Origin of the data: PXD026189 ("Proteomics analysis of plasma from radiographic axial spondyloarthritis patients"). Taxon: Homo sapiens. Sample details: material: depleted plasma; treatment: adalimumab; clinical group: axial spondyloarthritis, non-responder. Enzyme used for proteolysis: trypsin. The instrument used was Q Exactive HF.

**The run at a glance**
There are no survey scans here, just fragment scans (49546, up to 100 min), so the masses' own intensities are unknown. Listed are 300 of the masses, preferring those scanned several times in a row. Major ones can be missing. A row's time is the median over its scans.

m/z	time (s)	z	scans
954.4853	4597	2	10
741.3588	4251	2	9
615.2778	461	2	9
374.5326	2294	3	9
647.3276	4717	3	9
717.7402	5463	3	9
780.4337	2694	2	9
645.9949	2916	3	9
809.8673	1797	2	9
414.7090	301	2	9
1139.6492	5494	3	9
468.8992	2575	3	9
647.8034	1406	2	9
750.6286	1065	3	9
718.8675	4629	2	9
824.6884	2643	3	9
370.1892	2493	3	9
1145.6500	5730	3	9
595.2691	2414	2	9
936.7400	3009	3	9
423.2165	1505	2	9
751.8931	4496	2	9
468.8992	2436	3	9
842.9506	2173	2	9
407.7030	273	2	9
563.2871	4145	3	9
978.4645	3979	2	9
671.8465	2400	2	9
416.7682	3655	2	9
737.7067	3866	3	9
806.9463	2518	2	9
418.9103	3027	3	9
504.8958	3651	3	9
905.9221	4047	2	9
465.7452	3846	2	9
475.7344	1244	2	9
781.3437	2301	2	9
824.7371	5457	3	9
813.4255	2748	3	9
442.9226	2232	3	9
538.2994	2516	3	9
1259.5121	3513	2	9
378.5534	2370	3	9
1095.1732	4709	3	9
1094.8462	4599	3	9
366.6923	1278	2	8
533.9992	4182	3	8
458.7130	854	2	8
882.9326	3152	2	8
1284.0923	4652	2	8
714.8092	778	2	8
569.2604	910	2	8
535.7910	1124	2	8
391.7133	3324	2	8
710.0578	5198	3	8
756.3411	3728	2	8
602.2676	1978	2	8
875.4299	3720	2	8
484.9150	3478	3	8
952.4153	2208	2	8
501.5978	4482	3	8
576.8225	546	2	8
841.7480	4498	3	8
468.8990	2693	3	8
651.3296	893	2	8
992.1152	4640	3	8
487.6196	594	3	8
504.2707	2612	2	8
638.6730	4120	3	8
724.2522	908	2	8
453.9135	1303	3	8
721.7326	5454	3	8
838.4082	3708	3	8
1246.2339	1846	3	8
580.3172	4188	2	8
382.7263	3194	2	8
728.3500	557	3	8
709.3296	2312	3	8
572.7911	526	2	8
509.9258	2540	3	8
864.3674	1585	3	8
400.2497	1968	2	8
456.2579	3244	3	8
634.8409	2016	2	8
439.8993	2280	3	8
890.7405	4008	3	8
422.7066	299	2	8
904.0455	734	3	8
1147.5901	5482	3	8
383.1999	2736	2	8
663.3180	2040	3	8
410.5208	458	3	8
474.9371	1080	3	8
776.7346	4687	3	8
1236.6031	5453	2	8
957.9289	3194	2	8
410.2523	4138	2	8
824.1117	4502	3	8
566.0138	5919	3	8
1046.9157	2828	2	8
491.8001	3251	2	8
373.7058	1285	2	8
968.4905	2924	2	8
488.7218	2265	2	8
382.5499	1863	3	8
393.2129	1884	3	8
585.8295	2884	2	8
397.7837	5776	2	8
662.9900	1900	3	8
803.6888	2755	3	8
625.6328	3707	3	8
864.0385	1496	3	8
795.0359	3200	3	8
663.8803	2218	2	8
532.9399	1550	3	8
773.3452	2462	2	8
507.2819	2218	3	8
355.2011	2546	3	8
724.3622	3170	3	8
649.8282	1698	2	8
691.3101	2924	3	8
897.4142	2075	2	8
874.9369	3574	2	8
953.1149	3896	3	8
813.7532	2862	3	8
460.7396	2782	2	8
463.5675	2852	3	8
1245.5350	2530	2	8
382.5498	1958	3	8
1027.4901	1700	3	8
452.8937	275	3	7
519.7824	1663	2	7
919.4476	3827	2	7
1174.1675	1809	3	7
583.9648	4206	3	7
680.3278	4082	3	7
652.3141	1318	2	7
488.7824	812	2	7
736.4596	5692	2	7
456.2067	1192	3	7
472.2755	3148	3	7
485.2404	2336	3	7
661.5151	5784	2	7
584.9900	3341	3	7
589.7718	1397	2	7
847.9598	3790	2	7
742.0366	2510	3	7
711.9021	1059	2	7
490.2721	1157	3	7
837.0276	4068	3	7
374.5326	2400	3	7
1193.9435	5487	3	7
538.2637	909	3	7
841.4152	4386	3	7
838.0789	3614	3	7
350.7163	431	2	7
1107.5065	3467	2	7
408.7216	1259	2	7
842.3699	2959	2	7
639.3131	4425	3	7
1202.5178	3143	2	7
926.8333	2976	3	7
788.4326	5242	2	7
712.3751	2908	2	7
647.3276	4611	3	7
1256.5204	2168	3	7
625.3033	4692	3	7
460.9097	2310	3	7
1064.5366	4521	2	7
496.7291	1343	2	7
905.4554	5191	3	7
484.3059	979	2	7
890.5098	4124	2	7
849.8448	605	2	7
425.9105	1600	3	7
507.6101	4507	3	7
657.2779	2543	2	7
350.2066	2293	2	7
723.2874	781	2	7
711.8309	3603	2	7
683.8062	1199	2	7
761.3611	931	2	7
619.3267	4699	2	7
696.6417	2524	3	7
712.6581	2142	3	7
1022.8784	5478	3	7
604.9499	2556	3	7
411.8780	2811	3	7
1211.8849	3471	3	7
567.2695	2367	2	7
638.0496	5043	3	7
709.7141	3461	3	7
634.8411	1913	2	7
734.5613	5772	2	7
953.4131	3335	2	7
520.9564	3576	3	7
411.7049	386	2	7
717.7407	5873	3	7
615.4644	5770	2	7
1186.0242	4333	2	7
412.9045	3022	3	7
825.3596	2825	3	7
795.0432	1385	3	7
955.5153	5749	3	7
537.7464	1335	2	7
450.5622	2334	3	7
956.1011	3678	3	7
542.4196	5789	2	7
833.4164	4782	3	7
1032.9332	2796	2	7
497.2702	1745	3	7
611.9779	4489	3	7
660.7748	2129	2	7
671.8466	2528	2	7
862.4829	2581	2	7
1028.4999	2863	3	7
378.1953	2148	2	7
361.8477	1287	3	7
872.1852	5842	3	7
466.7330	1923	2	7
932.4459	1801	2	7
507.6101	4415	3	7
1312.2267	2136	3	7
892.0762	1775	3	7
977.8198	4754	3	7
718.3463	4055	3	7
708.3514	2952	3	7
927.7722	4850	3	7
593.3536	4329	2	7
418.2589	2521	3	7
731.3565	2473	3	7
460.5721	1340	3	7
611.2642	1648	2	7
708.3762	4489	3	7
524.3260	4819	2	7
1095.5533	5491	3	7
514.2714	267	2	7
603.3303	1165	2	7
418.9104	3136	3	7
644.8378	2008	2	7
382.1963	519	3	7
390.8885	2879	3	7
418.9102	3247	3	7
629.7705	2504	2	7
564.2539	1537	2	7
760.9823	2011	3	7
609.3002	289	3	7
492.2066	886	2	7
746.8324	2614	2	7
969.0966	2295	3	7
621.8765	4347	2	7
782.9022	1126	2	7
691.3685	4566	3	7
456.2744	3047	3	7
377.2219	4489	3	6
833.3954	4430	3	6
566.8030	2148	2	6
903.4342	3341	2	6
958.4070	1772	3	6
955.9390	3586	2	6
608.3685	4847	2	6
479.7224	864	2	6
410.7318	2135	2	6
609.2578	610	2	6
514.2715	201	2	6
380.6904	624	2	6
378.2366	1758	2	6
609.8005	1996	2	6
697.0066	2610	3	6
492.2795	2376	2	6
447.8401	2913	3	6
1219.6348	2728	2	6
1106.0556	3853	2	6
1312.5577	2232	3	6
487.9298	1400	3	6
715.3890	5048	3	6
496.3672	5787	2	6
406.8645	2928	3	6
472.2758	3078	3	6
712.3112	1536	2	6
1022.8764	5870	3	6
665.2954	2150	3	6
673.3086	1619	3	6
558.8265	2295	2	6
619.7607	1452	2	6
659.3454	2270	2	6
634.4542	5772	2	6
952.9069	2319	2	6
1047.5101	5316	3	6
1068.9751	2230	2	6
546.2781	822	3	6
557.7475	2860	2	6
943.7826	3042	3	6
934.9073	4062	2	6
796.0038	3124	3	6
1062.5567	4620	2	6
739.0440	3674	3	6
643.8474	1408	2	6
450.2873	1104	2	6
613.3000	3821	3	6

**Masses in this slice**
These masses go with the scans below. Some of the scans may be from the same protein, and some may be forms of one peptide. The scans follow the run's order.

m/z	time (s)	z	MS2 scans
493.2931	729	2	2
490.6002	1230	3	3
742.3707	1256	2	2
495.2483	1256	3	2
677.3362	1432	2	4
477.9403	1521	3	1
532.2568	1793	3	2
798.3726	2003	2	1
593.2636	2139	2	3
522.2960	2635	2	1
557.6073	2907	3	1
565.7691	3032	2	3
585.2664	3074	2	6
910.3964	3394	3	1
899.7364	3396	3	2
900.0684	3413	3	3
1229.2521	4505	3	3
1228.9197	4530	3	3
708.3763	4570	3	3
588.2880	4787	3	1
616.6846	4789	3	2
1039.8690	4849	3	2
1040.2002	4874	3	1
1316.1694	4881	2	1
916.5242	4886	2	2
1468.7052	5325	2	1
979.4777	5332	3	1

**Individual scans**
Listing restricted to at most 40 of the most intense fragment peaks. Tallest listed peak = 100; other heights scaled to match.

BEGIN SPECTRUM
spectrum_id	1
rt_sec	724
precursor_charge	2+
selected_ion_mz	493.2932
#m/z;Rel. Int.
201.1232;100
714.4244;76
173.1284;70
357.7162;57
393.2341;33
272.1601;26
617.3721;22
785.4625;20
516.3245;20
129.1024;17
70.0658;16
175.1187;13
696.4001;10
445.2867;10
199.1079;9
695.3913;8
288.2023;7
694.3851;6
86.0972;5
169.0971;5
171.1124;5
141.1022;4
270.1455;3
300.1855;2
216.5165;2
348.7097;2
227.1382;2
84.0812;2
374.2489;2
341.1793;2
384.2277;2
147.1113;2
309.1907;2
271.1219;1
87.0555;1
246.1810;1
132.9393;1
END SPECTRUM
Potential peptides:
1) SLAPTAAAKR (0.99)
Protein: Inter-alpha-trypsin inhibitor heavy chain H2 (ITIH2, P19823)
Explained peaks: 70.0658 = immonium P; 84.0812 = immonium K-NH3; 86.0972 = immonium L/I; 141.1022 = int(AP-CO); 169.0971 = int(AP); 171.1124 = int(PT-CO); 173.1284 = a2; 175.1187 = y1; 199.1079 = int(PT); 201.1232 = b2; 270.1455 = int(APT); 272.1601 = b3; 300.1855 = y6-H2O^2; 309.1907 = y6^2; 341.1793 = int(APTA); 348.7097 = y7-H2O^2; 357.7162 = y7^2; 374.2489 = y3; 384.2277 = y8-H2O^2; 393.2341 = y8^2; 445.2867 = y4; 516.3245 = y5; 617.3721 = y6; 714.4244 = y7; 785.4625 = y8

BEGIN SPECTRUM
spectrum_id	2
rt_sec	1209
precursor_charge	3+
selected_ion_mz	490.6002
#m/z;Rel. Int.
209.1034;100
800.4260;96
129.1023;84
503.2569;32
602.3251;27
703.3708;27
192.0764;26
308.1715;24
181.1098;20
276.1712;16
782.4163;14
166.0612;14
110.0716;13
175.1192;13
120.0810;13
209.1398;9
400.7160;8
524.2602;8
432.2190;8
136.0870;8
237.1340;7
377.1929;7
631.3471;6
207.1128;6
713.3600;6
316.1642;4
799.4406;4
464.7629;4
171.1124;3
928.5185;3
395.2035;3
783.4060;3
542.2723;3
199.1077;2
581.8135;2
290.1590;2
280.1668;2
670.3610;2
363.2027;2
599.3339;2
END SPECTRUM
Potential peptides:
1) AHVSFKPTVAQQ(+0.98)R (0.60)
2) AHVSFKPTVAQ(+0.98)QR (0.40)
Positional isomers that this scan does not fully resolve.
Protein: Inter-alpha-trypsin inhibitor heavy chain H2 (ITIH2, P19823)
Explained peaks (top candidate): 110.0716 = immonium H; 120.0810 = immonium F; 171.1124 = int(VA); 175.1192 = y1; 181.1098 = a2; 199.1077 = int(PT); 209.1034 = b2; 209.1398 = int(HV-CO); 237.1340 = int(HV); 276.1712 = int(FK); 290.1590 = b3-H2O; 308.1715 = b3; 363.2027 = int(SFK); 377.1929 = b4-H2O; 395.2035 = b4; 400.7160 = y7^2; 432.2190 = y3; 464.7629 = y8^2; 503.2569 = y4; 524.2602 = b5-H2O; 542.2723 = b5; 581.8135 = y10^2; 602.3251 = y5; 631.3471 = y11^2; 670.3610 = b6; 703.3708 = y6; 782.4163 = y7-H2O; 783.4060 = y7-NH3; 800.4260 = y7; 928.5185 = y8

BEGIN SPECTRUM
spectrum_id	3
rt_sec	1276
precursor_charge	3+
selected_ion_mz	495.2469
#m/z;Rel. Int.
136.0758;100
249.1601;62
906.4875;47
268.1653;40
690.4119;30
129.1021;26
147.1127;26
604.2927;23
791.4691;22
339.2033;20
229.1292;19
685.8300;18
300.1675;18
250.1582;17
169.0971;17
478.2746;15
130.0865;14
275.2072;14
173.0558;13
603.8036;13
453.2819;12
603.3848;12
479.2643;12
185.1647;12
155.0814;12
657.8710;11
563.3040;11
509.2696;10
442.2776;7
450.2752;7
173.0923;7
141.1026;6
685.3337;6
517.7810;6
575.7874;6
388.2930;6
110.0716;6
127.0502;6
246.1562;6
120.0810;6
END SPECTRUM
Potential peptides:
1) IYGN(+0.98)Q(+0.98)DTSSQLKK (0.80)
2) IYGN(+0.98)QDTSSQLKK at M+1 (0.15)
A deamidated peptide is hard to tell from a heavier isotope of the unmodified one.
Protein: Inter-alpha-trypsin inhibitor heavy chain H2 (ITIH2, P19823)
Explained peaks (top candidate): 129.1021 = y1-H2O; 130.0865 = y1-NH3; 136.0758 = immonium Y; 147.1127 = y1; 173.0558 = int(GN(+0.98)); 249.1601 = a2; 275.2072 = y2; 388.2930 = y3; 509.2696 = y9-H2O^2; 575.7874 = y10^2; 603.3848 = y5; 604.2927 = y11^2; 685.8300 = y12^2; 690.4119 = y6; 791.4691 = y7; 906.4875 = y8

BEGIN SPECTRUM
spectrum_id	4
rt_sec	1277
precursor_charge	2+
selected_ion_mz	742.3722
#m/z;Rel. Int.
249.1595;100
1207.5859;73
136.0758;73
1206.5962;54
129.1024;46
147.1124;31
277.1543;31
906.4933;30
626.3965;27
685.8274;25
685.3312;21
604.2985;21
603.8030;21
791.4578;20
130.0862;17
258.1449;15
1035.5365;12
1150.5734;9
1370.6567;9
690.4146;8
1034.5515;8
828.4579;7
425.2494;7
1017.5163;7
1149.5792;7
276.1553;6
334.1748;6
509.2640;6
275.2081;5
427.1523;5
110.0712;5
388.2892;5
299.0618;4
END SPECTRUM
Potential peptides:
1) IYGN(+0.98)QDTSSQLKK at M+1 (0.50)
2) IYGNQ(+0.98)DTSSQLKK at M+1 (0.20)
3) IYGN(+0.98)Q(+0.98)DTSSQLKK (0.15)
A deamidated peptide is hard to tell from a heavier isotope of the unmodified one.
Protein: Inter-alpha-trypsin inhibitor heavy chain H2 (ITIH2, P19823)
Explained peaks (top candidate): 129.1024 = y1-H2O; 130.0862 = y1-NH3; 136.0758 = immonium Y; 147.1124 = y1; 249.1595 = a2; 275.2081 = y2; 277.1543 = b2; 334.1748 = b3; 388.2892 = y3; 509.2640 = y9-NH3^2; 603.8030 = y11^2; 685.3312 = y12^2; 685.8274 = y12^2 13C; 690.4146 = y6; 791.4578 = y7; 906.4933 = y8; 1017.5163 = y9-NH3; 1034.5515 = y9; 1149.5792 = y10; 1150.5734 = y10 13C; 1206.5962 = y11

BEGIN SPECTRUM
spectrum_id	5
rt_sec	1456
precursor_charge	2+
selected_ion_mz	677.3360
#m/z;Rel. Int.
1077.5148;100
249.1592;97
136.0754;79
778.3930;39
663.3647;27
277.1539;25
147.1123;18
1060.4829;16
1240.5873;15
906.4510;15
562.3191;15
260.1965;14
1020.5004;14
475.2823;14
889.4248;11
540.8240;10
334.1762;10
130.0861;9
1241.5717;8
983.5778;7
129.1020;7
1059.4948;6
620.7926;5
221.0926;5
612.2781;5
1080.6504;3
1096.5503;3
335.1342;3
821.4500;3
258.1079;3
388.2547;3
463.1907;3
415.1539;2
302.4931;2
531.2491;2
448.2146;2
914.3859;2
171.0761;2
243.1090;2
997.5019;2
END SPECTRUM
Potential peptides:
1) IYGNQDTSSQLK (0.99)
Protein: Inter-alpha-trypsin inhibitor heavy chain H2 (ITIH2, P19823)
Explained peaks: 129.1020 = y1-H2O; 130.0861 = y1-NH3; 136.0754 = immonium Y; 147.1123 = y1; 221.0926 = int(YG); 243.1090 = int(NQ); 249.1592 = a2; 260.1965 = y2; 277.1539 = b2; 334.1762 = b3; 335.1342 = int(YGN); 388.2547 = y3; 415.1539 = int(GNQD); 448.2146 = b4; 463.1907 = int(YGNQ); 475.2823 = y4; 562.3191 = y5; 612.2781 = y11-NH3^2; 620.7926 = y11^2; 663.3647 = y6; 778.3930 = y7; 889.4248 = y8-NH3; 906.4510 = y8; 1020.5004 = y9; 1059.4948 = y10-H2O; 1060.4829 = y10-NH3; 1077.5148 = y10; 1240.5873 = y11

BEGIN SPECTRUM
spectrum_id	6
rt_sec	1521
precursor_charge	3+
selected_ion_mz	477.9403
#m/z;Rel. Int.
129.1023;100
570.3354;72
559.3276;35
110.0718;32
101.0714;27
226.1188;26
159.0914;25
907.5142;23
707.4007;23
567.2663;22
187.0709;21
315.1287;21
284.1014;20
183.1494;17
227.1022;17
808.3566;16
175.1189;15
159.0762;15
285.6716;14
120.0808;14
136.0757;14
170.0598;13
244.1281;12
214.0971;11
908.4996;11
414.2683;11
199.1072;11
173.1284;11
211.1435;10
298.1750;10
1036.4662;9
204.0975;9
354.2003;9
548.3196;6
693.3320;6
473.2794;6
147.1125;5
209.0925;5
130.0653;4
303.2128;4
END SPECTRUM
Potential peptides:
1) ADKPLSIHPQGIR (0.99)
Protein: Coagulation factor V (F5, P12259)
Explained peaks: 101.0714 = immonium Q; 110.0718 = immonium H; 159.0762 = a2; 175.1189 = y1; 187.0709 = b2; 285.6716 = y5^2; 298.1750 = int(PLS); 354.2003 = y6^2; 473.2794 = y4; 548.3196 = int(PLSIH); 559.3276 = y10^2; 570.3354 = y5; 707.4007 = y6; 907.5142 = y8

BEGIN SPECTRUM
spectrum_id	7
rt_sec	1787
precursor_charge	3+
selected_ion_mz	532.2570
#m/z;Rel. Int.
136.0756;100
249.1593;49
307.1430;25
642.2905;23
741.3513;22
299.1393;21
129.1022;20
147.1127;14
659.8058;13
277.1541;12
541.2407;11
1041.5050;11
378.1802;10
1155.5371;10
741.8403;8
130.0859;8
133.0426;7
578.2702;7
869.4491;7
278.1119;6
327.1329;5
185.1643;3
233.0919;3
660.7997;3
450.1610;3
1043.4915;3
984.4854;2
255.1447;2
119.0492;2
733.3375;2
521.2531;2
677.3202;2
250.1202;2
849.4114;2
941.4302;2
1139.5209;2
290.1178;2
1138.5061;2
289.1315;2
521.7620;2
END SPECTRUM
Potential peptides:
1) IYYNGDKVTYAC(+57.02)K (0.99)
Protein: Coagulation factor XIII B chain (F13B, P05160)
Explained peaks: 129.1022 = y1-H2O; 130.0859 = y1-NH3; 133.0426 = immonium C(cam); 136.0756 = immonium Y; 147.1127 = y1; 249.1593 = a2; 250.1202 = int(YN-CO); 277.1541 = b2; 278.1119 = int(YN); 289.1315 = y2-H2O; 290.1178 = y2-NH3; 299.1393 = int(YY-CO); 307.1430 = y2; 327.1329 = int(YY); 378.1802 = y3; 450.1610 = int(YNGD); 521.2531 = y9^2; 541.2407 = y4; 578.2702 = y10^2; 642.2905 = y5; 659.8058 = y11^2; 741.3513 = y6; 869.4491 = y7; 984.4854 = y8; 1041.5050 = y9; 1138.5061 = y10-NH3; 1155.5371 = y10

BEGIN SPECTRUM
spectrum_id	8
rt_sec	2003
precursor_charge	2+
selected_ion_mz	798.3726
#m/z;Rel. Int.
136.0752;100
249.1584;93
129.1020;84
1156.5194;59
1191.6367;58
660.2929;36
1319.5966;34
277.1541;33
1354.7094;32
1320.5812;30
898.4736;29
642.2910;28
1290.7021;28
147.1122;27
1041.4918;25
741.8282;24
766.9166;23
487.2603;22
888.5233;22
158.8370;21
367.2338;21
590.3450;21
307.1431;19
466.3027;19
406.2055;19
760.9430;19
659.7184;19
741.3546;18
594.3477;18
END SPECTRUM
Compared with scan 7, this peptide measures about 0.98 Da heavier. The peaks in common include scan 7's b2, y1, y2, y5, y6 and y9. Shifted by that mass, divided by the ion's charge: that scan's y10 to 1156.5194, y11^2 to 660.2929.
Potential peptides:
1) IYYN(+0.98)GDKVTYAC(+57.02)K (0.99)
Protein: Coagulation factor XIII B chain (F13B, P05160)
Explained peaks: 129.1020 = y1-H2O; 136.0752 = immonium Y; 147.1122 = y1; 249.1584 = a2; 277.1541 = b2; 307.1431 = y2; 642.2910 = y5; 660.2929 = y11^2; 741.3546 = y6; 741.8282 = y12^2; 1041.4918 = y9; 1156.5194 = y10; 1319.5966 = y11

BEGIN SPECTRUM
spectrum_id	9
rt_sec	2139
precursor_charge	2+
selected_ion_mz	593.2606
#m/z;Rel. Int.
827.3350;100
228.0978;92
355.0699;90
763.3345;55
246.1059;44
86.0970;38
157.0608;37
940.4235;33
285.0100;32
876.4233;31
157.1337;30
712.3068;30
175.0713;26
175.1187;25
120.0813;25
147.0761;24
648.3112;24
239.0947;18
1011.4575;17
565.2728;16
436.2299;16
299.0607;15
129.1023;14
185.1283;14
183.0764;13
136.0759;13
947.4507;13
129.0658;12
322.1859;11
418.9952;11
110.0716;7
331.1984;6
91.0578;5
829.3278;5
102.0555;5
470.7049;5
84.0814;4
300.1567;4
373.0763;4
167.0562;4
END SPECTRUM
Potential peptides:
1) SSALDM(+15.99)ENFR (0.90)
Protein: Inter-alpha-trypsin inhibitor heavy chain H2 (ITIH2, P19823)
Explained peaks: 86.0970 = immonium L/I; 102.0555 = immonium E; 120.0813 = immonium F; 147.0761 = a2; 157.0608 = b2-H2O; 157.1337 = int(AL-CO); 175.0713 = b2; 175.1187 = y1; 185.1283 = int(AL); 228.0978 = b3-H2O; 246.1059 = b3; 300.1567 = int(ALD); 322.1859 = y2; 436.2299 = y3; 565.2728 = y4; 648.3112 = y5-CH4SO; 712.3068 = y5; 763.3345 = y6-CH4SO; 827.3350 = y6; 876.4233 = y7-CH4SO; 940.4235 = y7; 1011.4575 = y8

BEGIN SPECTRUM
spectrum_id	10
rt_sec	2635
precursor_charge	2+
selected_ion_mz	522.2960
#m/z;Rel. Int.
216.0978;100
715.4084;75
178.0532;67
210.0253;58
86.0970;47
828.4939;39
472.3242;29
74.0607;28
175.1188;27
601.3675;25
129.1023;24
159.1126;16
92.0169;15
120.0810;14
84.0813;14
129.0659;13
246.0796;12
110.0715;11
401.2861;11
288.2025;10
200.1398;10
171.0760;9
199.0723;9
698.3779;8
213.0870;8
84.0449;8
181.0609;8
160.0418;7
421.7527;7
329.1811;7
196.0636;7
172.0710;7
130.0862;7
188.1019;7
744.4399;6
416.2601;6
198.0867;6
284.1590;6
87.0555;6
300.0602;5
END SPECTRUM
Potential peptides:
1) TNINEALLR (0.99)
Protein: Inter-alpha-trypsin inhibitor heavy chain H2 (ITIH2, P19823)
Explained peaks: 74.0607 = a1; 84.0449 = immonium E-H2O; 86.0970 = immonium L/I; 87.0555 = immonium N; 175.1188 = y1; 188.1019 = a2; 198.0867 = b2-H2O; 199.0723 = b2-NH3; 216.0978 = b2; 288.2025 = y2; 329.1811 = b3; 401.2861 = y3; 472.3242 = y4; 601.3675 = y5; 698.3779 = y6-NH3; 715.4084 = y6; 828.4939 = y7

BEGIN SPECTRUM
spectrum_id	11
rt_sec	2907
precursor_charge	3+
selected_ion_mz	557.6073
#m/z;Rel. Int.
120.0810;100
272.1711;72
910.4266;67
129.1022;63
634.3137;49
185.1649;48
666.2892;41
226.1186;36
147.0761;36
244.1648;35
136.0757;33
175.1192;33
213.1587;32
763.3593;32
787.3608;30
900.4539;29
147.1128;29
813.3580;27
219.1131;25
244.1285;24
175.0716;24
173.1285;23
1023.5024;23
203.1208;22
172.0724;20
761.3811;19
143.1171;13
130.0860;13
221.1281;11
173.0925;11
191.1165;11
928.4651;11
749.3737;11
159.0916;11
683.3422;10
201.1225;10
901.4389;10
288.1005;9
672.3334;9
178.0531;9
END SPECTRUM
Potential peptides:
1) SSMVDKIFEGNTNTK (0.99)
Protein: Coagulation factor V (F5, P12259)
Explained peaks: 120.0810 = immonium F; 129.1022 = y1-H2O; 130.0860 = y1-NH3; 147.0761 = a2; 147.1128 = y1; 173.0925 = y3-NH3^2; 175.0716 = b2; 288.1005 = b3-H2O; 634.3137 = y6; 683.3422 = y12^2; 761.3811 = b7; 763.3593 = y7; 910.4266 = y8; 1023.5024 = y9

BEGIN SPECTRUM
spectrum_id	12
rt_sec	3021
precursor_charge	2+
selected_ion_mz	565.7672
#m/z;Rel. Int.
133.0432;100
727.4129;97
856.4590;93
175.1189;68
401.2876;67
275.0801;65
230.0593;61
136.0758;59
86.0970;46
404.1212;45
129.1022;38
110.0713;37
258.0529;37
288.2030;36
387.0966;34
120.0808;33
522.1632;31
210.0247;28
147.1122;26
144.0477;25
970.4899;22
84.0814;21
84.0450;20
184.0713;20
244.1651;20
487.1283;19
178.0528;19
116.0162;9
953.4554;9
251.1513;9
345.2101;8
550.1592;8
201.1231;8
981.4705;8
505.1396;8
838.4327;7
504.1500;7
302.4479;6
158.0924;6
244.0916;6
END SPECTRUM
Potential peptides:
1) C(+57.02)NEYYLLR (0.99)
Protein: Coagulation factor XIII B chain (F13B, P05160)
Explained peaks: 84.0450 = immonium E-H2O; 86.0970 = immonium L/I; 133.0432 = a1; 136.0758 = immonium Y; 158.0924 = y1-NH3; 175.1189 = y1; 244.0916 = int(NE); 258.0529 = b2-NH3; 275.0801 = b2; 288.2030 = y2; 387.0966 = b3-NH3; 401.2876 = y3; 404.1212 = b3; 550.1592 = b4-NH3; 727.4129 = y5; 856.4590 = y6; 970.4899 = y7

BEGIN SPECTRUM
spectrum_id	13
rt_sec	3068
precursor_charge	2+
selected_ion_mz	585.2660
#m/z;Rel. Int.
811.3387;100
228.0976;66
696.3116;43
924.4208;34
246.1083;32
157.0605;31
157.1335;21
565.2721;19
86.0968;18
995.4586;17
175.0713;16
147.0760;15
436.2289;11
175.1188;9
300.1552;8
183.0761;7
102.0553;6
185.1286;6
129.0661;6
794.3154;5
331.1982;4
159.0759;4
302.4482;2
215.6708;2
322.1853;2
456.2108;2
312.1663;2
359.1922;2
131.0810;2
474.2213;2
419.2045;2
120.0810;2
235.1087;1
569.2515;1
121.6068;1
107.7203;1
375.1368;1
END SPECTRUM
Against scan 9, the neutral mass is about 15.99 Da lighter. Recurring here: that scan's b2, b3, y1, y2, y3 and y4. Moved by the same mass: scan 9's y5 to 696.3116, y6 to 811.3387, y7 to 924.4208, y8 to 995.4586.
Potential peptides:
1) SSALDMENFR (0.99)
Protein: Inter-alpha-trypsin inhibitor heavy chain H2 (ITIH2, P19823)
Explained peaks: 86.0968 = immonium L/I; 102.0553 = immonium E; 120.0810 = immonium F; 131.0810 = int(SA-CO); 147.0760 = a2; 157.0605 = b2-H2O; 157.1335 = int(AL-CO); 159.0759 = int(SA); 175.0713 = b2; 175.1188 = y1; 185.1286 = int(AL); 228.0976 = b3-H2O; 246.1083 = b3; 300.1552 = int(ALD); 322.1853 = y2; 331.1982 = a4; 359.1922 = b4; 419.2045 = y3-NH3; 436.2289 = y3; 456.2108 = b5-H2O; 474.2213 = b5; 565.2721 = y4; 696.3116 = y5; 794.3154 = y6-NH3; 811.3387 = y6; 924.4208 = y7; 995.4586 = y8

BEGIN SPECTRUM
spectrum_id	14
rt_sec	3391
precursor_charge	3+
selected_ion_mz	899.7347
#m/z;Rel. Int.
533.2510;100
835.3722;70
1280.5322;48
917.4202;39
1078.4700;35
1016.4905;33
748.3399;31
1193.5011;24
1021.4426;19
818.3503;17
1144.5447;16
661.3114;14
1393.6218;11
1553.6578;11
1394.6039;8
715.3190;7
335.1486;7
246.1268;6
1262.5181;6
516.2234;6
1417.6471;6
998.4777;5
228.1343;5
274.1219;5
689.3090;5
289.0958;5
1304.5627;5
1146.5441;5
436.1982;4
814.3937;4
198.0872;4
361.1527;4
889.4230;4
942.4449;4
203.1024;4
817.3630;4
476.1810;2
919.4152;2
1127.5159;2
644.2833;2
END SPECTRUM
Potential peptides:
1) TTGGKDEEVVQC(+57.02)LSDGWSSQPTC(+57.02)R (0.99)
Protein: Coagulation factor XIII B chain (F13B, P05160)
Explained peaks: 203.1024 = b2; 228.1343 = int(VQ); 246.1268 = int(C(+57.02)L-CO); 274.1219 = int(C(+57.02)L); 289.0958 = int(QC(+57.02)); 335.1486 = y2; 361.1527 = int(C(+57.02)LS); 436.1982 = y3; 476.1810 = int(C(+57.02)LSD); 516.2234 = y4-NH3; 533.2510 = y4; 644.2833 = y5-NH3; 661.3114 = y5; 689.3090 = b7; 748.3399 = y6; 817.3630 = y7-H2O; 818.3503 = b8; 835.3722 = y7; 889.4230 = a9; 917.4202 = b9; 998.4777 = b10-H2O; 1016.4905 = b10; 1021.4426 = y8; 1078.4700 = y9; 1127.5159 = b11-NH3; 1144.5447 = b11; 1193.5011 = y10; 1262.5181 = y11-H2O; 1280.5322 = y11; 1304.5627 = b12; 1393.6218 = y12; 1417.6471 = b13; 1553.6578 = y13

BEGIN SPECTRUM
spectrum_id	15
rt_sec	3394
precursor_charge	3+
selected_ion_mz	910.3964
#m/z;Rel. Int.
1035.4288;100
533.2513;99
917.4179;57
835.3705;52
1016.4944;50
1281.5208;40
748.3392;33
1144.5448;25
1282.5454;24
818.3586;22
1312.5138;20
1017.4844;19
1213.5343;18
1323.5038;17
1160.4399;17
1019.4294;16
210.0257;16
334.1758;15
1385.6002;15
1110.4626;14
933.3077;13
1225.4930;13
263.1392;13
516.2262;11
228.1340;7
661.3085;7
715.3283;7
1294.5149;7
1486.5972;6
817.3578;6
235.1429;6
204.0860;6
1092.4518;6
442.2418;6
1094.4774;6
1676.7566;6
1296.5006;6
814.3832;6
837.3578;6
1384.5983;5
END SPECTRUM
Relative to scan 14, the neutral mass is about 31.99 Da heavier. Recurring here: scan 14's b8, b9, b10, b11, y4, y5, y6 and y7. Shifted by that mass: that scan's y9 to 1110.4626, y10 to 1225.4930, y11 to 1312.5138.
Potential peptides:
1) TTGGKDEEVVQC(+57.02)LSDGW(+31.99)SSQPTC(+57.02)R (0.90)
Protein: Coagulation factor XIII B chain (F13B, P05160)
Explained peaks: 228.1340 = int(VQ); 516.2262 = y4-NH3; 533.2513 = y4; 661.3085 = y5; 748.3392 = y6; 817.3578 = y7-H2O; 818.3586 = b8; 835.3705 = y7; 917.4179 = b9; 1016.4944 = b10; 1035.4288 = y8-H2O; 1092.4518 = y9-H2O; 1110.4626 = y9; 1144.5448 = b11; 1225.4930 = y10; 1294.5149 = y11-H2O; 1312.5138 = y11; 1676.7566 = b16

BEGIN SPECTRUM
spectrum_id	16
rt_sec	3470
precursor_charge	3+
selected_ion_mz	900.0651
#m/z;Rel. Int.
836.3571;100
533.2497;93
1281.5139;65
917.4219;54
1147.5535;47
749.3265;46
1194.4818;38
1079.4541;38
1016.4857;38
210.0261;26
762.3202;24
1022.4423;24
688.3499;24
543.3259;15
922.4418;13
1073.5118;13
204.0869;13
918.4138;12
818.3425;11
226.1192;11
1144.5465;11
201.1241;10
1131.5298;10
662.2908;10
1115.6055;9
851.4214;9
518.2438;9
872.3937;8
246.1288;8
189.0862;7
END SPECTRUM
Relative to scan 14, this peptide measures about 0.99 Da heavier. The peaks in common include that scan's b8, b9, b10, b11 and y4. Moved by the same mass: scan 14's y5 to 662.2908, y6 to 749.3265, y7 to 836.3571, y8 to 1022.4423, y9 to 1079.4541.
Potential peptides:
1) TTGGKDEEVVQC(+57.02)LSDGWSSQ(+0.98)PTC(+57.02)R (0.99)
Protein: Coagulation factor XIII B chain (F13B, P05160)
Explained peaks: 201.1241 = int(LS); 533.2497 = y4; 662.2908 = y5; 749.3265 = y6; 818.3425 = b8; 836.3571 = y7; 917.4219 = b9; 1016.4857 = b10; 1022.4423 = y8; 1079.4541 = y9; 1144.5465 = b11; 1194.4818 = y10; 1281.5139 = y11

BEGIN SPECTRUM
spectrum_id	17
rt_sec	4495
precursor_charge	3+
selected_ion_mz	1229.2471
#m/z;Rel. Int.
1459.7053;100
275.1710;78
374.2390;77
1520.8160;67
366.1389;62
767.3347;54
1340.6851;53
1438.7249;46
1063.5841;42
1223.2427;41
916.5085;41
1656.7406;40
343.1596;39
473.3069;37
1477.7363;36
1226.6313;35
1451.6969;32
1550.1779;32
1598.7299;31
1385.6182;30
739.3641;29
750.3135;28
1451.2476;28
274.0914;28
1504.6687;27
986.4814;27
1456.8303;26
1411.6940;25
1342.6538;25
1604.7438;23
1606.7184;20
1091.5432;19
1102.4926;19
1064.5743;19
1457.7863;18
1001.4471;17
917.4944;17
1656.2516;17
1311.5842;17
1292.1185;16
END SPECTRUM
Potential peptides:
1) NVQ(+0.98)FNYPHTSVTDVTQNNFHNYFGGSEIVVAGK at M+1 (0.90)
Protein: Inter-alpha-trypsin inhibitor heavy chain H2 (ITIH2, P19823)
Explained peaks: 275.1710 = y3; 343.1596 = b3; 374.2390 = y4; 473.3069 = y5; 750.3135 = b6-NH3; 767.3347 = b6; 916.5085 = y10; 1001.4471 = b8; 1063.5841 = y11; 1102.4926 = b9; 1223.2427 = parent-NH3^3; 1226.6313 = y12; 1292.1185 = y24^2; 1311.5842 = b22^2; 1340.6851 = y13; 1342.6538 = y25^2; 1459.7053 = y27^2; 1477.7363 = y14; 1504.6687 = b13; 1550.1779 = b27^2; 1606.7184 = b28^2; 1656.2516 = b29^2; 1656.7406 = b29^2 13C

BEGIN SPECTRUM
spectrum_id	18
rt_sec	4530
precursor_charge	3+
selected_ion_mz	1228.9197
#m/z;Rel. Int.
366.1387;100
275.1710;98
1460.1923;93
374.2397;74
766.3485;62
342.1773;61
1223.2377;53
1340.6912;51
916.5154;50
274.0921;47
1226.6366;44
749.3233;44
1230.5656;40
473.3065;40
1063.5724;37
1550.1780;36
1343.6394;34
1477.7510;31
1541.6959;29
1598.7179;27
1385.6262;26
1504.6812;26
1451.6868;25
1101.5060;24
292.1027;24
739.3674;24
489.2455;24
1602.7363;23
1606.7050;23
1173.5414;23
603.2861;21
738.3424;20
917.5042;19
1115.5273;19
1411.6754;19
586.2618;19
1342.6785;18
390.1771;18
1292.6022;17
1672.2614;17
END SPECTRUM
Potential peptides:
1) NVQFNYPHTSVTDVTQNN(+0.98)FHNYFGGSEIVVAGK (0.35)
2) NVQFNYPHTSVTDVTQ(+0.98)NNFHNYFGGSEIVVAGK (0.30)
3) NVQFNYPHTSVTDVTQN(+0.98)NFHNYFGGSEIVVAGK (0.30)
Positional isomers that this scan does not fully resolve.
Protein: Inter-alpha-trypsin inhibitor heavy chain H2 (ITIH2, P19823)
Explained peaks (top candidate): 275.1710 = y3; 342.1773 = b3; 374.2397 = y4; 390.1771 = int(QFN); 473.3065 = y5; 489.2455 = b4; 586.2618 = b5-NH3; 603.2861 = b5; 739.3674 = y14^2; 749.3233 = b6-NH3; 766.3485 = b6; 916.5154 = y10; 1063.5724 = y11; 1101.5060 = b9; 1223.2377 = parent-NH3^3; 1226.6366 = y12; 1292.6022 = y24^2; 1340.6912 = y13; 1411.6754 = y26^2; 1451.6868 = y27-NH3^2; 1460.1923 = y27^2; 1477.7510 = y14; 1541.6959 = b27-NH3^2; 1550.1780 = b27^2; 1602.7363 = b14; 1606.7050 = b28^2; 1672.2614 = y30^2

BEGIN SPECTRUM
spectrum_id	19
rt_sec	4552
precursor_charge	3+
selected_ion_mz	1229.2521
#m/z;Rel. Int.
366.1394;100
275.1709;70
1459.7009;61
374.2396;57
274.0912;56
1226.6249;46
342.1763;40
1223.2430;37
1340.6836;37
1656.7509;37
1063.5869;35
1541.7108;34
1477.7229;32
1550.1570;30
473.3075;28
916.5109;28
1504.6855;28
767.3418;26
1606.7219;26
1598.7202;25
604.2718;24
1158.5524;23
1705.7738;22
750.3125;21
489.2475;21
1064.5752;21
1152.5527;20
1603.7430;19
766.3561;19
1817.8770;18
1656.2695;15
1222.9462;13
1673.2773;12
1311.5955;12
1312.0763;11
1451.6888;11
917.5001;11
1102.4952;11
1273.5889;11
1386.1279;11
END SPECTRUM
Potential peptides:
1) NVQ(+0.98)FNYPHTSVTDVTQNNFHNYFGGSEIVVAGK at M+1 (0.35)
2) NVQFN(+0.98)YPHTSVTDVTQ(+0.98)NNFHNYFGGSEIVVAGK (0.20)
3) NVQFN(+0.98)YPHTSVTDVTQN(+0.98)NFHNYFGGSEIVVAGK (0.20)
4) NVQFN(+0.98)YPHTSVTDVTQNN(+0.98)FHNYFGGSEIVVAGK (0.15)
Protein: Inter-alpha-trypsin inhibitor heavy chain H2 (ITIH2, P19823)
Explained peaks (top candidate): 275.1709 = y3; 374.2396 = y4; 473.3075 = y5; 604.2718 = b5; 750.3125 = b6-NH3; 767.3418 = b6; 916.5109 = y10; 1063.5869 = y11; 1102.4952 = b9; 1223.2430 = parent-NH3^3; 1226.6249 = y12; 1311.5955 = b22^2; 1340.6836 = y13; 1459.7009 = y27^2; 1477.7229 = y14; 1504.6855 = b13; 1550.1570 = b27^2; 1603.7430 = b14; 1606.7219 = b28^2; 1656.2695 = b29^2; 1705.7738 = b30^2

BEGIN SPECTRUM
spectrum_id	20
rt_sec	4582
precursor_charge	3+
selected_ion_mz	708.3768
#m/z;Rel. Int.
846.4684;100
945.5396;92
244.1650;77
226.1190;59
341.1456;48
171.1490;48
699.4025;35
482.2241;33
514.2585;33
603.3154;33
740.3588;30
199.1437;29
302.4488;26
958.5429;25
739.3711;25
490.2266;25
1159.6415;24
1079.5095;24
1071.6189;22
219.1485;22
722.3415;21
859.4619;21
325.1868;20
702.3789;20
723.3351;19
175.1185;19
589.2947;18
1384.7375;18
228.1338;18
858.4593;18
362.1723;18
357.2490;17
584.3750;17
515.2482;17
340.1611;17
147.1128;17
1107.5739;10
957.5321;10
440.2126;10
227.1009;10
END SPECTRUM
Potential peptides:
1) VVNNSPQPQN(+0.98)VVFDVQIPK (0.80)
2) VVNNSPQPQ(+0.98)NVVFDVQIPK (0.10)
Positional isomers that this scan does not fully resolve.
Protein: Inter-alpha-trypsin inhibitor heavy chain H2 (ITIH2, P19823)
Explained peaks (top candidate): 147.1128 = y1; 171.1490 = a2; 199.1437 = b2; 226.1190 = int(PQ); 228.1338 = int(VQ); 244.1650 = y2; 341.1456 = int(PQN(+0.98)); 357.2490 = y3; 362.1723 = int(VFD); 440.2126 = int(PQN(+0.98)V); 490.2266 = int(FDVQ); 514.2585 = b5; 584.3750 = y5; 699.4025 = y6; 722.3415 = b7-NH3; 739.3711 = b7; 846.4684 = y7; 945.5396 = y8; 1079.5095 = b10; 1159.6415 = y10; 1384.7375 = y12

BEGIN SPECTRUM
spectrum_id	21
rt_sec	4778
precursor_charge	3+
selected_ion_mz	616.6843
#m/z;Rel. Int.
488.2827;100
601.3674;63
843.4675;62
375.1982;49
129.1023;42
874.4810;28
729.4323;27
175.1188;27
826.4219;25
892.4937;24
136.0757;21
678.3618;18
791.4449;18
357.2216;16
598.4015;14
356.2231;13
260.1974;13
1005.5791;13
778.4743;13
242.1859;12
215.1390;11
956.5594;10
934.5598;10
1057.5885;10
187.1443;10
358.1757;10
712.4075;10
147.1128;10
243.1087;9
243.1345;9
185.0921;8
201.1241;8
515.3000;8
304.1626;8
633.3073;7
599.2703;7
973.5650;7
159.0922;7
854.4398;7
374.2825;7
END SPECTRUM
Potential peptides:
1) KLW(+15.99)AYLTINQLLAER (0.75)
Protein: Inter-alpha-trypsin inhibitor heavy chain H2 (ITIH2, P19823), if the peptide is right
Explained peaks: 136.0757 = immonium Y; 159.0922 = immonium W; 175.1188 = y1; 187.1443 = int(LT-CO); 215.1390 = int(LT); 242.1859 = b2; 243.1087 = int(NQ); 304.1626 = y2; 358.1757 = y3-NH3; 375.1982 = y3; 488.2827 = y4; 515.3000 = b4; 601.3674 = y5; 678.3618 = b5; 712.4075 = y6-NH3; 729.4323 = y6; 791.4449 = b6; 843.4675 = y7; 874.4810 = b7-H2O; 892.4937 = b7; 956.5594 = y8; 1005.5791 = b8; 1057.5885 = y9

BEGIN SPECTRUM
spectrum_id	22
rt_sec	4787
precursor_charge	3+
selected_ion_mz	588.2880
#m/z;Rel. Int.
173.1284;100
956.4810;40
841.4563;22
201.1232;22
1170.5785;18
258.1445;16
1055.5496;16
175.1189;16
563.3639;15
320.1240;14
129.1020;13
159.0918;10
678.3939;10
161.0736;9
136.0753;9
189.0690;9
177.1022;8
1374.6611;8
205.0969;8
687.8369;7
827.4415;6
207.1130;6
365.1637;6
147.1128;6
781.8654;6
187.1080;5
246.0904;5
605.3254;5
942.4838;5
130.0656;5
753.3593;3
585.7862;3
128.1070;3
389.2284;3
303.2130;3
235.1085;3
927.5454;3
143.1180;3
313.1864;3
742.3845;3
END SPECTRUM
Potential peptides:
1) SLGMGFDVDYDFLKR (0.99)
Protein: Inter-alpha-trypsin inhibitor heavy chain H2 (ITIH2, P19823)
Explained peaks: 136.0753 = immonium Y; 161.0736 = int(GM-CO); 173.1284 = a2; 175.1189 = y1; 177.1022 = int(GF-CO); 189.0690 = int(GM); 201.1232 = b2; 205.0969 = int(GF); 246.0904 = int(GMG); 258.1445 = b3; 303.2130 = y2; 320.1240 = int(GFD); 563.3639 = y4; 585.7862 = y9^2; 678.3939 = y5; 687.8369 = y11^2; 753.3593 = y12^2; 781.8654 = y13^2; 841.4563 = y6; 956.4810 = y7; 1055.5496 = y8; 1170.5785 = y9; 1374.6611 = y11

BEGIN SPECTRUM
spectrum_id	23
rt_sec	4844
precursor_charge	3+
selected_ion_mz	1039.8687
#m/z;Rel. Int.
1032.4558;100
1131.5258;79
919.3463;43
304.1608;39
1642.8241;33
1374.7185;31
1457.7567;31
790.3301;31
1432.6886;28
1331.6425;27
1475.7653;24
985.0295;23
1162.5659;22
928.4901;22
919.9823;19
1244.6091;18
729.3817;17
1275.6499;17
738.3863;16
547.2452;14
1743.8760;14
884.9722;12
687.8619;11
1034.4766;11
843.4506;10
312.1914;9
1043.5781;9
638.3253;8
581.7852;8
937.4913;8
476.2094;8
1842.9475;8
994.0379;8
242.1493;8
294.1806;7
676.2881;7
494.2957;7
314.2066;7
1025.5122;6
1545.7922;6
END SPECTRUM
Potential peptides:
1) SILQMSLDHHIVTPLTSLVIENEAGDER (0.99)
Protein: Inter-alpha-trypsin inhibitor heavy chain H2 (ITIH2, P19823)
Explained peaks: 242.1493 = int(LQ); 294.1806 = int(TPL-H2O); 304.1608 = y2; 312.1914 = int(TPL); 314.2066 = b3; 476.2094 = y4; 547.2452 = y5; 581.7852 = b10^2; 638.3253 = b11^2; 676.2881 = y6; 687.8619 = b12^2; 729.3817 = b13-H2O^2; 738.3863 = b13^2; 790.3301 = y7; 843.4506 = b15^2; 884.9722 = b16-H2O^2; 928.4901 = b17-H2O^2; 937.4913 = b17^2; 985.0295 = b18-H2O^2; 994.0379 = b18^2; 1025.5122 = b9; 1032.4558 = y9; 1043.5781 = b19^2; 1131.5258 = y10; 1162.5659 = b10; 1244.6091 = y11; 1275.6499 = b11; 1331.6425 = y12; 1374.7185 = b12; 1432.6886 = y13; 1457.7567 = b13-H2O; 1475.7653 = b13; 1642.8241 = y15; 1743.8760 = y16; 1842.9475 = y17

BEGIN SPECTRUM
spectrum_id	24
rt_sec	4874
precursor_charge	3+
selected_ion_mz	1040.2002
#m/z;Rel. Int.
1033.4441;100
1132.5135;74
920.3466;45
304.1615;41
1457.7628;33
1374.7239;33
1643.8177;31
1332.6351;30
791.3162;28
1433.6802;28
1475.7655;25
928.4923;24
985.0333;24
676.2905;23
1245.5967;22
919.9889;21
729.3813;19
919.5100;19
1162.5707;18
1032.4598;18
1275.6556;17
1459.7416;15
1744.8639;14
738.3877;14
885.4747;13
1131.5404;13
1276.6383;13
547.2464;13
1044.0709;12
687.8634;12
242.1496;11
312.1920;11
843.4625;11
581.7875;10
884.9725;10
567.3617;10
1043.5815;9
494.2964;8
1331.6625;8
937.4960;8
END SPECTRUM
Relative to scan 23, the neutral mass is about 0.99 Da heavier. Recurring here: scan 23's b13, b13^2, b15^2, b17^2, b19^2, y2, y5 and y6. Shifted by that mass: scan 23's y7 to 791.3162, y9 to 1033.4441, y10 to 1132.5135, y11 to 1245.5967, y12 to 1332.6351.
Potential peptides:
1) SILQMSLDHHIVTPLTSLVIEN(+0.98)EAGDER (0.99)
Protein: Inter-alpha-trypsin inhibitor heavy chain H2 (ITIH2, P19823)
Explained peaks: 242.1496 = int(LQ); 304.1615 = y2; 312.1920 = int(TPL); 547.2464 = y5; 581.7875 = b10^2; 676.2905 = y6; 687.8634 = b12^2; 729.3813 = b13-H2O^2; 738.3877 = b13^2; 791.3162 = y7; 843.4625 = b15^2; 884.9725 = b16-H2O^2; 885.4747 = b16-NH3^2; 928.4923 = b17-H2O^2; 937.4960 = b17^2; 985.0333 = b18-H2O^2; 1033.4441 = y9; 1043.5815 = b19^2; 1132.5135 = y10; 1162.5707 = b10; 1245.5967 = y11; 1275.6556 = b11; 1332.6351 = y12; 1374.7239 = b12; 1433.6802 = y13; 1457.7628 = b13-H2O; 1459.7416 = y26^2; 1475.7655 = b13; 1643.8177 = y15; 1744.8639 = y16

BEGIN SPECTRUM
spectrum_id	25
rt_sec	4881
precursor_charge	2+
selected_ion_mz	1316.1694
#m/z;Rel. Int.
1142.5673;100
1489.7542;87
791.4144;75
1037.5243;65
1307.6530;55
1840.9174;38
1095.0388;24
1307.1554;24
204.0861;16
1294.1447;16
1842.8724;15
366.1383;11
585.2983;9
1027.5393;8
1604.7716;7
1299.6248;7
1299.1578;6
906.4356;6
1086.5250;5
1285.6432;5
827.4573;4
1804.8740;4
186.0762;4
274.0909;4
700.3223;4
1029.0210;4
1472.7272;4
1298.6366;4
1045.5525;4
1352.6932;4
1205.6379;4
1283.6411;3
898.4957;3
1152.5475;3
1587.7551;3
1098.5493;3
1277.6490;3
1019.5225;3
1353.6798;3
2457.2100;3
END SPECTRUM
Potential peptides:
1) TILDDLRAEDHFSVIDFNQNIR (0.90)
Protein: Inter-alpha-trypsin inhibitor heavy chain H2 (ITIH2, P19823)
Explained peaks: 791.4144 = y6; 827.4573 = b7; 898.4957 = b8; 906.4356 = y7; 1019.5225 = y8; 1027.5393 = b9; 1029.0210 = y17-NH3^2; 1037.5243 = y17^2; 1086.5250 = y18-NH3^2; 1095.0388 = y18^2; 1142.5673 = b10; 1152.5475 = y19^2; 1205.6379 = y10; 1307.1554 = parent-H2O^2; 1307.6530 = parent-NH3^2; 1352.6932 = y11; 1472.7272 = y12-NH3; 1489.7542 = y12; 1587.7551 = y13-NH3; 1604.7716 = y13; 1804.8740 = y15; 1840.9174 = b16; 2457.2100 = b21

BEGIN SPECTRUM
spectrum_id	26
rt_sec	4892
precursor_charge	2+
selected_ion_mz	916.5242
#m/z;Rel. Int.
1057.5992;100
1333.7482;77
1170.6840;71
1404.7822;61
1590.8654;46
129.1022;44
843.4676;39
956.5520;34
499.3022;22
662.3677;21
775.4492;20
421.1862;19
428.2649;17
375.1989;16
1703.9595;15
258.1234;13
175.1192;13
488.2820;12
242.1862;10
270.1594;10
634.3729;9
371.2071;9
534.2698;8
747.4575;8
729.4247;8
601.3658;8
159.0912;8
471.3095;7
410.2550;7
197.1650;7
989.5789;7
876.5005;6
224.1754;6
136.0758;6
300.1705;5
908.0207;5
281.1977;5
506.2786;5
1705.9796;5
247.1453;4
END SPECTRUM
Potential peptides:
1) KLWAYLTINQLLAER (0.99)
Protein: Inter-alpha-trypsin inhibitor heavy chain H2 (ITIH2, P19823)
Explained peaks: 136.0758 = immonium Y; 159.0912 = immonium W; 175.1192 = y1; 224.1754 = b2-H2O; 242.1862 = b2; 258.1234 = int(WA); 300.1705 = int(LW); 371.2071 = int(LWA); 375.1989 = y3; 410.2550 = b3-H2O; 421.1862 = int(WAY); 428.2649 = b3; 471.3095 = a4; 488.2820 = y4; 499.3022 = b4; 534.2698 = int(LWAY); 601.3658 = y5; 634.3729 = a5; 662.3677 = b5; 729.4247 = y6; 747.4575 = a6; 775.4492 = b6; 843.4676 = y7; 876.5005 = b7; 956.5520 = y8; 989.5789 = b8; 1057.5992 = y9; 1170.6840 = y10; 1333.7482 = y11; 1404.7822 = y12; 1590.8654 = y13; 1703.9595 = y14

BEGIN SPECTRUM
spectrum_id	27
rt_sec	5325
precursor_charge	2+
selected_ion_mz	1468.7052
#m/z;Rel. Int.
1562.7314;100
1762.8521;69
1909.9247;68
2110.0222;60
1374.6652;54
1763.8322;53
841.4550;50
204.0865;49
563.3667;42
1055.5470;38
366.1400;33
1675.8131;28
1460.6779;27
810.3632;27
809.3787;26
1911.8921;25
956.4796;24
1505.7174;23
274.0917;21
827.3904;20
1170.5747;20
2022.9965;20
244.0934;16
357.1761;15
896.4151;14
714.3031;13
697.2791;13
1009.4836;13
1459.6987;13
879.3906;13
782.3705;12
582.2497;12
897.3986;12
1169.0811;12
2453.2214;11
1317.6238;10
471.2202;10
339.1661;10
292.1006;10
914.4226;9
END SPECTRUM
Compared with scan 22, this peptide measures about 1173.55 Da heavier. Shared peaks include that scan's y4, y6, y7, y8 and y9. Shifted by that mass: scan 22's b2 to 1374.6652 (b12 here).
Potential peptides:
1) ENIQDNISLFSLGMGFDVDYDFLKR (0.99)
Protein: Inter-alpha-trypsin inhibitor heavy chain H2 (ITIH2, P19823)
Explained peaks: 244.0934 = b2; 339.1661 = b3-H2O; 357.1761 = b3; 471.2202 = int(NIQD); 563.3667 = y4; 582.2497 = b5-H2O; 697.2791 = b6-NH3; 714.3031 = b6; 809.3787 = b7-H2O; 810.3632 = b7-NH3; 827.3904 = b7; 841.4550 = y6; 896.4151 = b8-H2O; 897.3986 = b8-NH3; 914.4226 = b8; 956.4796 = y7; 1009.4836 = b9-H2O; 1055.5470 = y8; 1169.0811 = y20^2; 1170.5747 = y9; 1317.6238 = y10; 1374.6652 = b12; 1459.6987 = parent-H2O^2; 1505.7174 = y12; 1562.7314 = b14; 1675.8131 = y14; 1762.8521 = y15; 1909.9247 = y16; 2022.9965 = y17; 2110.0222 = y18

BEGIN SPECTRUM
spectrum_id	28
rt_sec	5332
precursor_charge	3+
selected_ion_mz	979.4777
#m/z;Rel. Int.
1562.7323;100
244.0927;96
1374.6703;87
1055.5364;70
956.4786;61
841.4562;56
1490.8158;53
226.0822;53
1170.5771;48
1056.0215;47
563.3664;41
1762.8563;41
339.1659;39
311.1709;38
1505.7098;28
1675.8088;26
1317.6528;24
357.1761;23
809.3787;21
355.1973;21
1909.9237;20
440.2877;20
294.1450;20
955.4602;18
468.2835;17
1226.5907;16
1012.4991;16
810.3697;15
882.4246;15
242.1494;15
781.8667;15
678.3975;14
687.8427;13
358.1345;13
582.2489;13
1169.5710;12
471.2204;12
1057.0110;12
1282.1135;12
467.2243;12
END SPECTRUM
Same neutral mass as scan 27, at another charge and at about the same time. Recurring here: scan 27's y7, y8, y9, y10, y12, y14, y15 and y16.
Potential peptides:
1) ENIQDNISLFSLGMGFDVDYDFLKR (0.99)
Protein: Inter-alpha-trypsin inhibitor heavy chain H2 (ITIH2, P19823)
Explained peaks: 226.0822 = b2-H2O; 242.1494 = int(IQ); 244.0927 = b2; 339.1659 = b3-H2O; 357.1761 = b3; 358.1345 = int(QDN); 467.2243 = b4-H2O; 471.2204 = int(NIQD); 563.3664 = y4; 582.2489 = b5-H2O; 678.3975 = y5; 687.8427 = y11^2; 781.8667 = y13^2; 809.3787 = b7-H2O; 810.3697 = b7-NH3; 841.4562 = y6; 955.4602 = y16^2; 956.4786 = y7; 1055.5364 = y8; 1170.5771 = y9; 1226.5907 = y21^2; 1282.1135 = y22-NH3^2; 1317.6528 = y10; 1374.6703 = b12; 1505.7098 = y12; 1562.7323 = b14; 1675.8088 = y14; 1762.8563 = y15; 1909.9237 = y16

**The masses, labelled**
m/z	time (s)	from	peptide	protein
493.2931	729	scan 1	SLAPTAAAKR	ITIH2
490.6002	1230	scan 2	AHVSFKPTVAQQ(+0.98)R (site uncertain)	ITIH2
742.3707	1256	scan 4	IYGN(+0.98)QDTSSQLKK at M+1 (uncertain)	ITIH2
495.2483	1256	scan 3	IYGN(+0.98)Q(+0.98)DTSSQLKK (uncertain)	ITIH2
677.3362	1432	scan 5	IYGNQDTSSQLK	ITIH2
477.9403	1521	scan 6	ADKPLSIHPQGIR	F5
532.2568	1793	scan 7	IYYNGDKVTYAC(+57.02)K	F13B
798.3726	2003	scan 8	IYYN(+0.98)GDKVTYAC(+57.02)K	F13B
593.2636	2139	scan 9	SSALDM(+15.99)ENFR	ITIH2
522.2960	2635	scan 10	TNINEALLR	ITIH2
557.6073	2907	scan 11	SSMVDKIFEGNTNTK	F5
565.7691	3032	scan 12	C(+57.02)NEYYLLR	F13B
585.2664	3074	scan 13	SSALDMENFR	ITIH2
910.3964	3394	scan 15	TTGGKDEEVVQC(+57.02)LSDGW(+31.99)SSQPTC(+57.02)R	F13B
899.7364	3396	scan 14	TTGGKDEEVVQC(+57.02)LSDGWSSQPTC(+57.02)R	F13B
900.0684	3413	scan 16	TTGGKDEEVVQC(+57.02)LSDGWSSQ(+0.98)PTC(+57.02)R	F13B
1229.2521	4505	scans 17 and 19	NVQ(+0.98)FNYPHTSVTDVTQNNFHNYFGGSEIVVAGK at M+1	ITIH2
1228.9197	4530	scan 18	NVQFNYPHTSVTDVTQNN(+0.98)FHNYFGGSEIVVAGK (site uncertain)	ITIH2
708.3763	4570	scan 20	VVNNSPQPQN(+0.98)VVFDVQIPK (site uncertain)	ITIH2
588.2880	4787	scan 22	SLGMGFDVDYDFLKR	ITIH2
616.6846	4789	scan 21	KLW(+15.99)AYLTINQLLAER (uncertain)	ITIH2, if the peptide is right
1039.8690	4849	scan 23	SILQMSLDHHIVTPLTSLVIENEAGDER	ITIH2
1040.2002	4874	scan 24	SILQMSLDHHIVTPLTSLVIEN(+0.98)EAGDER	ITIH2
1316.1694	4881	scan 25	TILDDLRAEDHFSVIDFNQNIR	ITIH2
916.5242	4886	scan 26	KLWAYLTINQLLAER	ITIH2
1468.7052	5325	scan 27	ENIQDNISLFSLGMGFDVDYDFLKR	ITIH2
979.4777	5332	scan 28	ENIQDNISLFSLGMGFDVDYDFLKR	ITIH2

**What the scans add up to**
- Scans 1, 2, 3, 4, 5, 9, 10, 13, 17, 18, 19, 20, 22, 23, 24, 25, 26, 27 and 28: 13 peptides of Inter-alpha-trypsin inhibitor heavy chain H2 (ITIH2, P19823). These scans cover residues 94-112, 157-166, 247-259, 335-356, 386-394, 440-464, 476-488, 500-532, 582-606 and 611-638 of its 946 residues. Scan 21 may belong here too.
- Scans 6 and 11: 2 peptides of Coagulation factor V (F5, P12259). These scans cover residues 106-118 and 2171-2185 of its 2224 residues.
- Scans 7, 8, 12, 14, 15 and 16: 3 peptides of Coagulation factor XIII B chain (F13B, P05160). These scans cover residues 124-147, 353-365 and 425-432 of its 661 residues.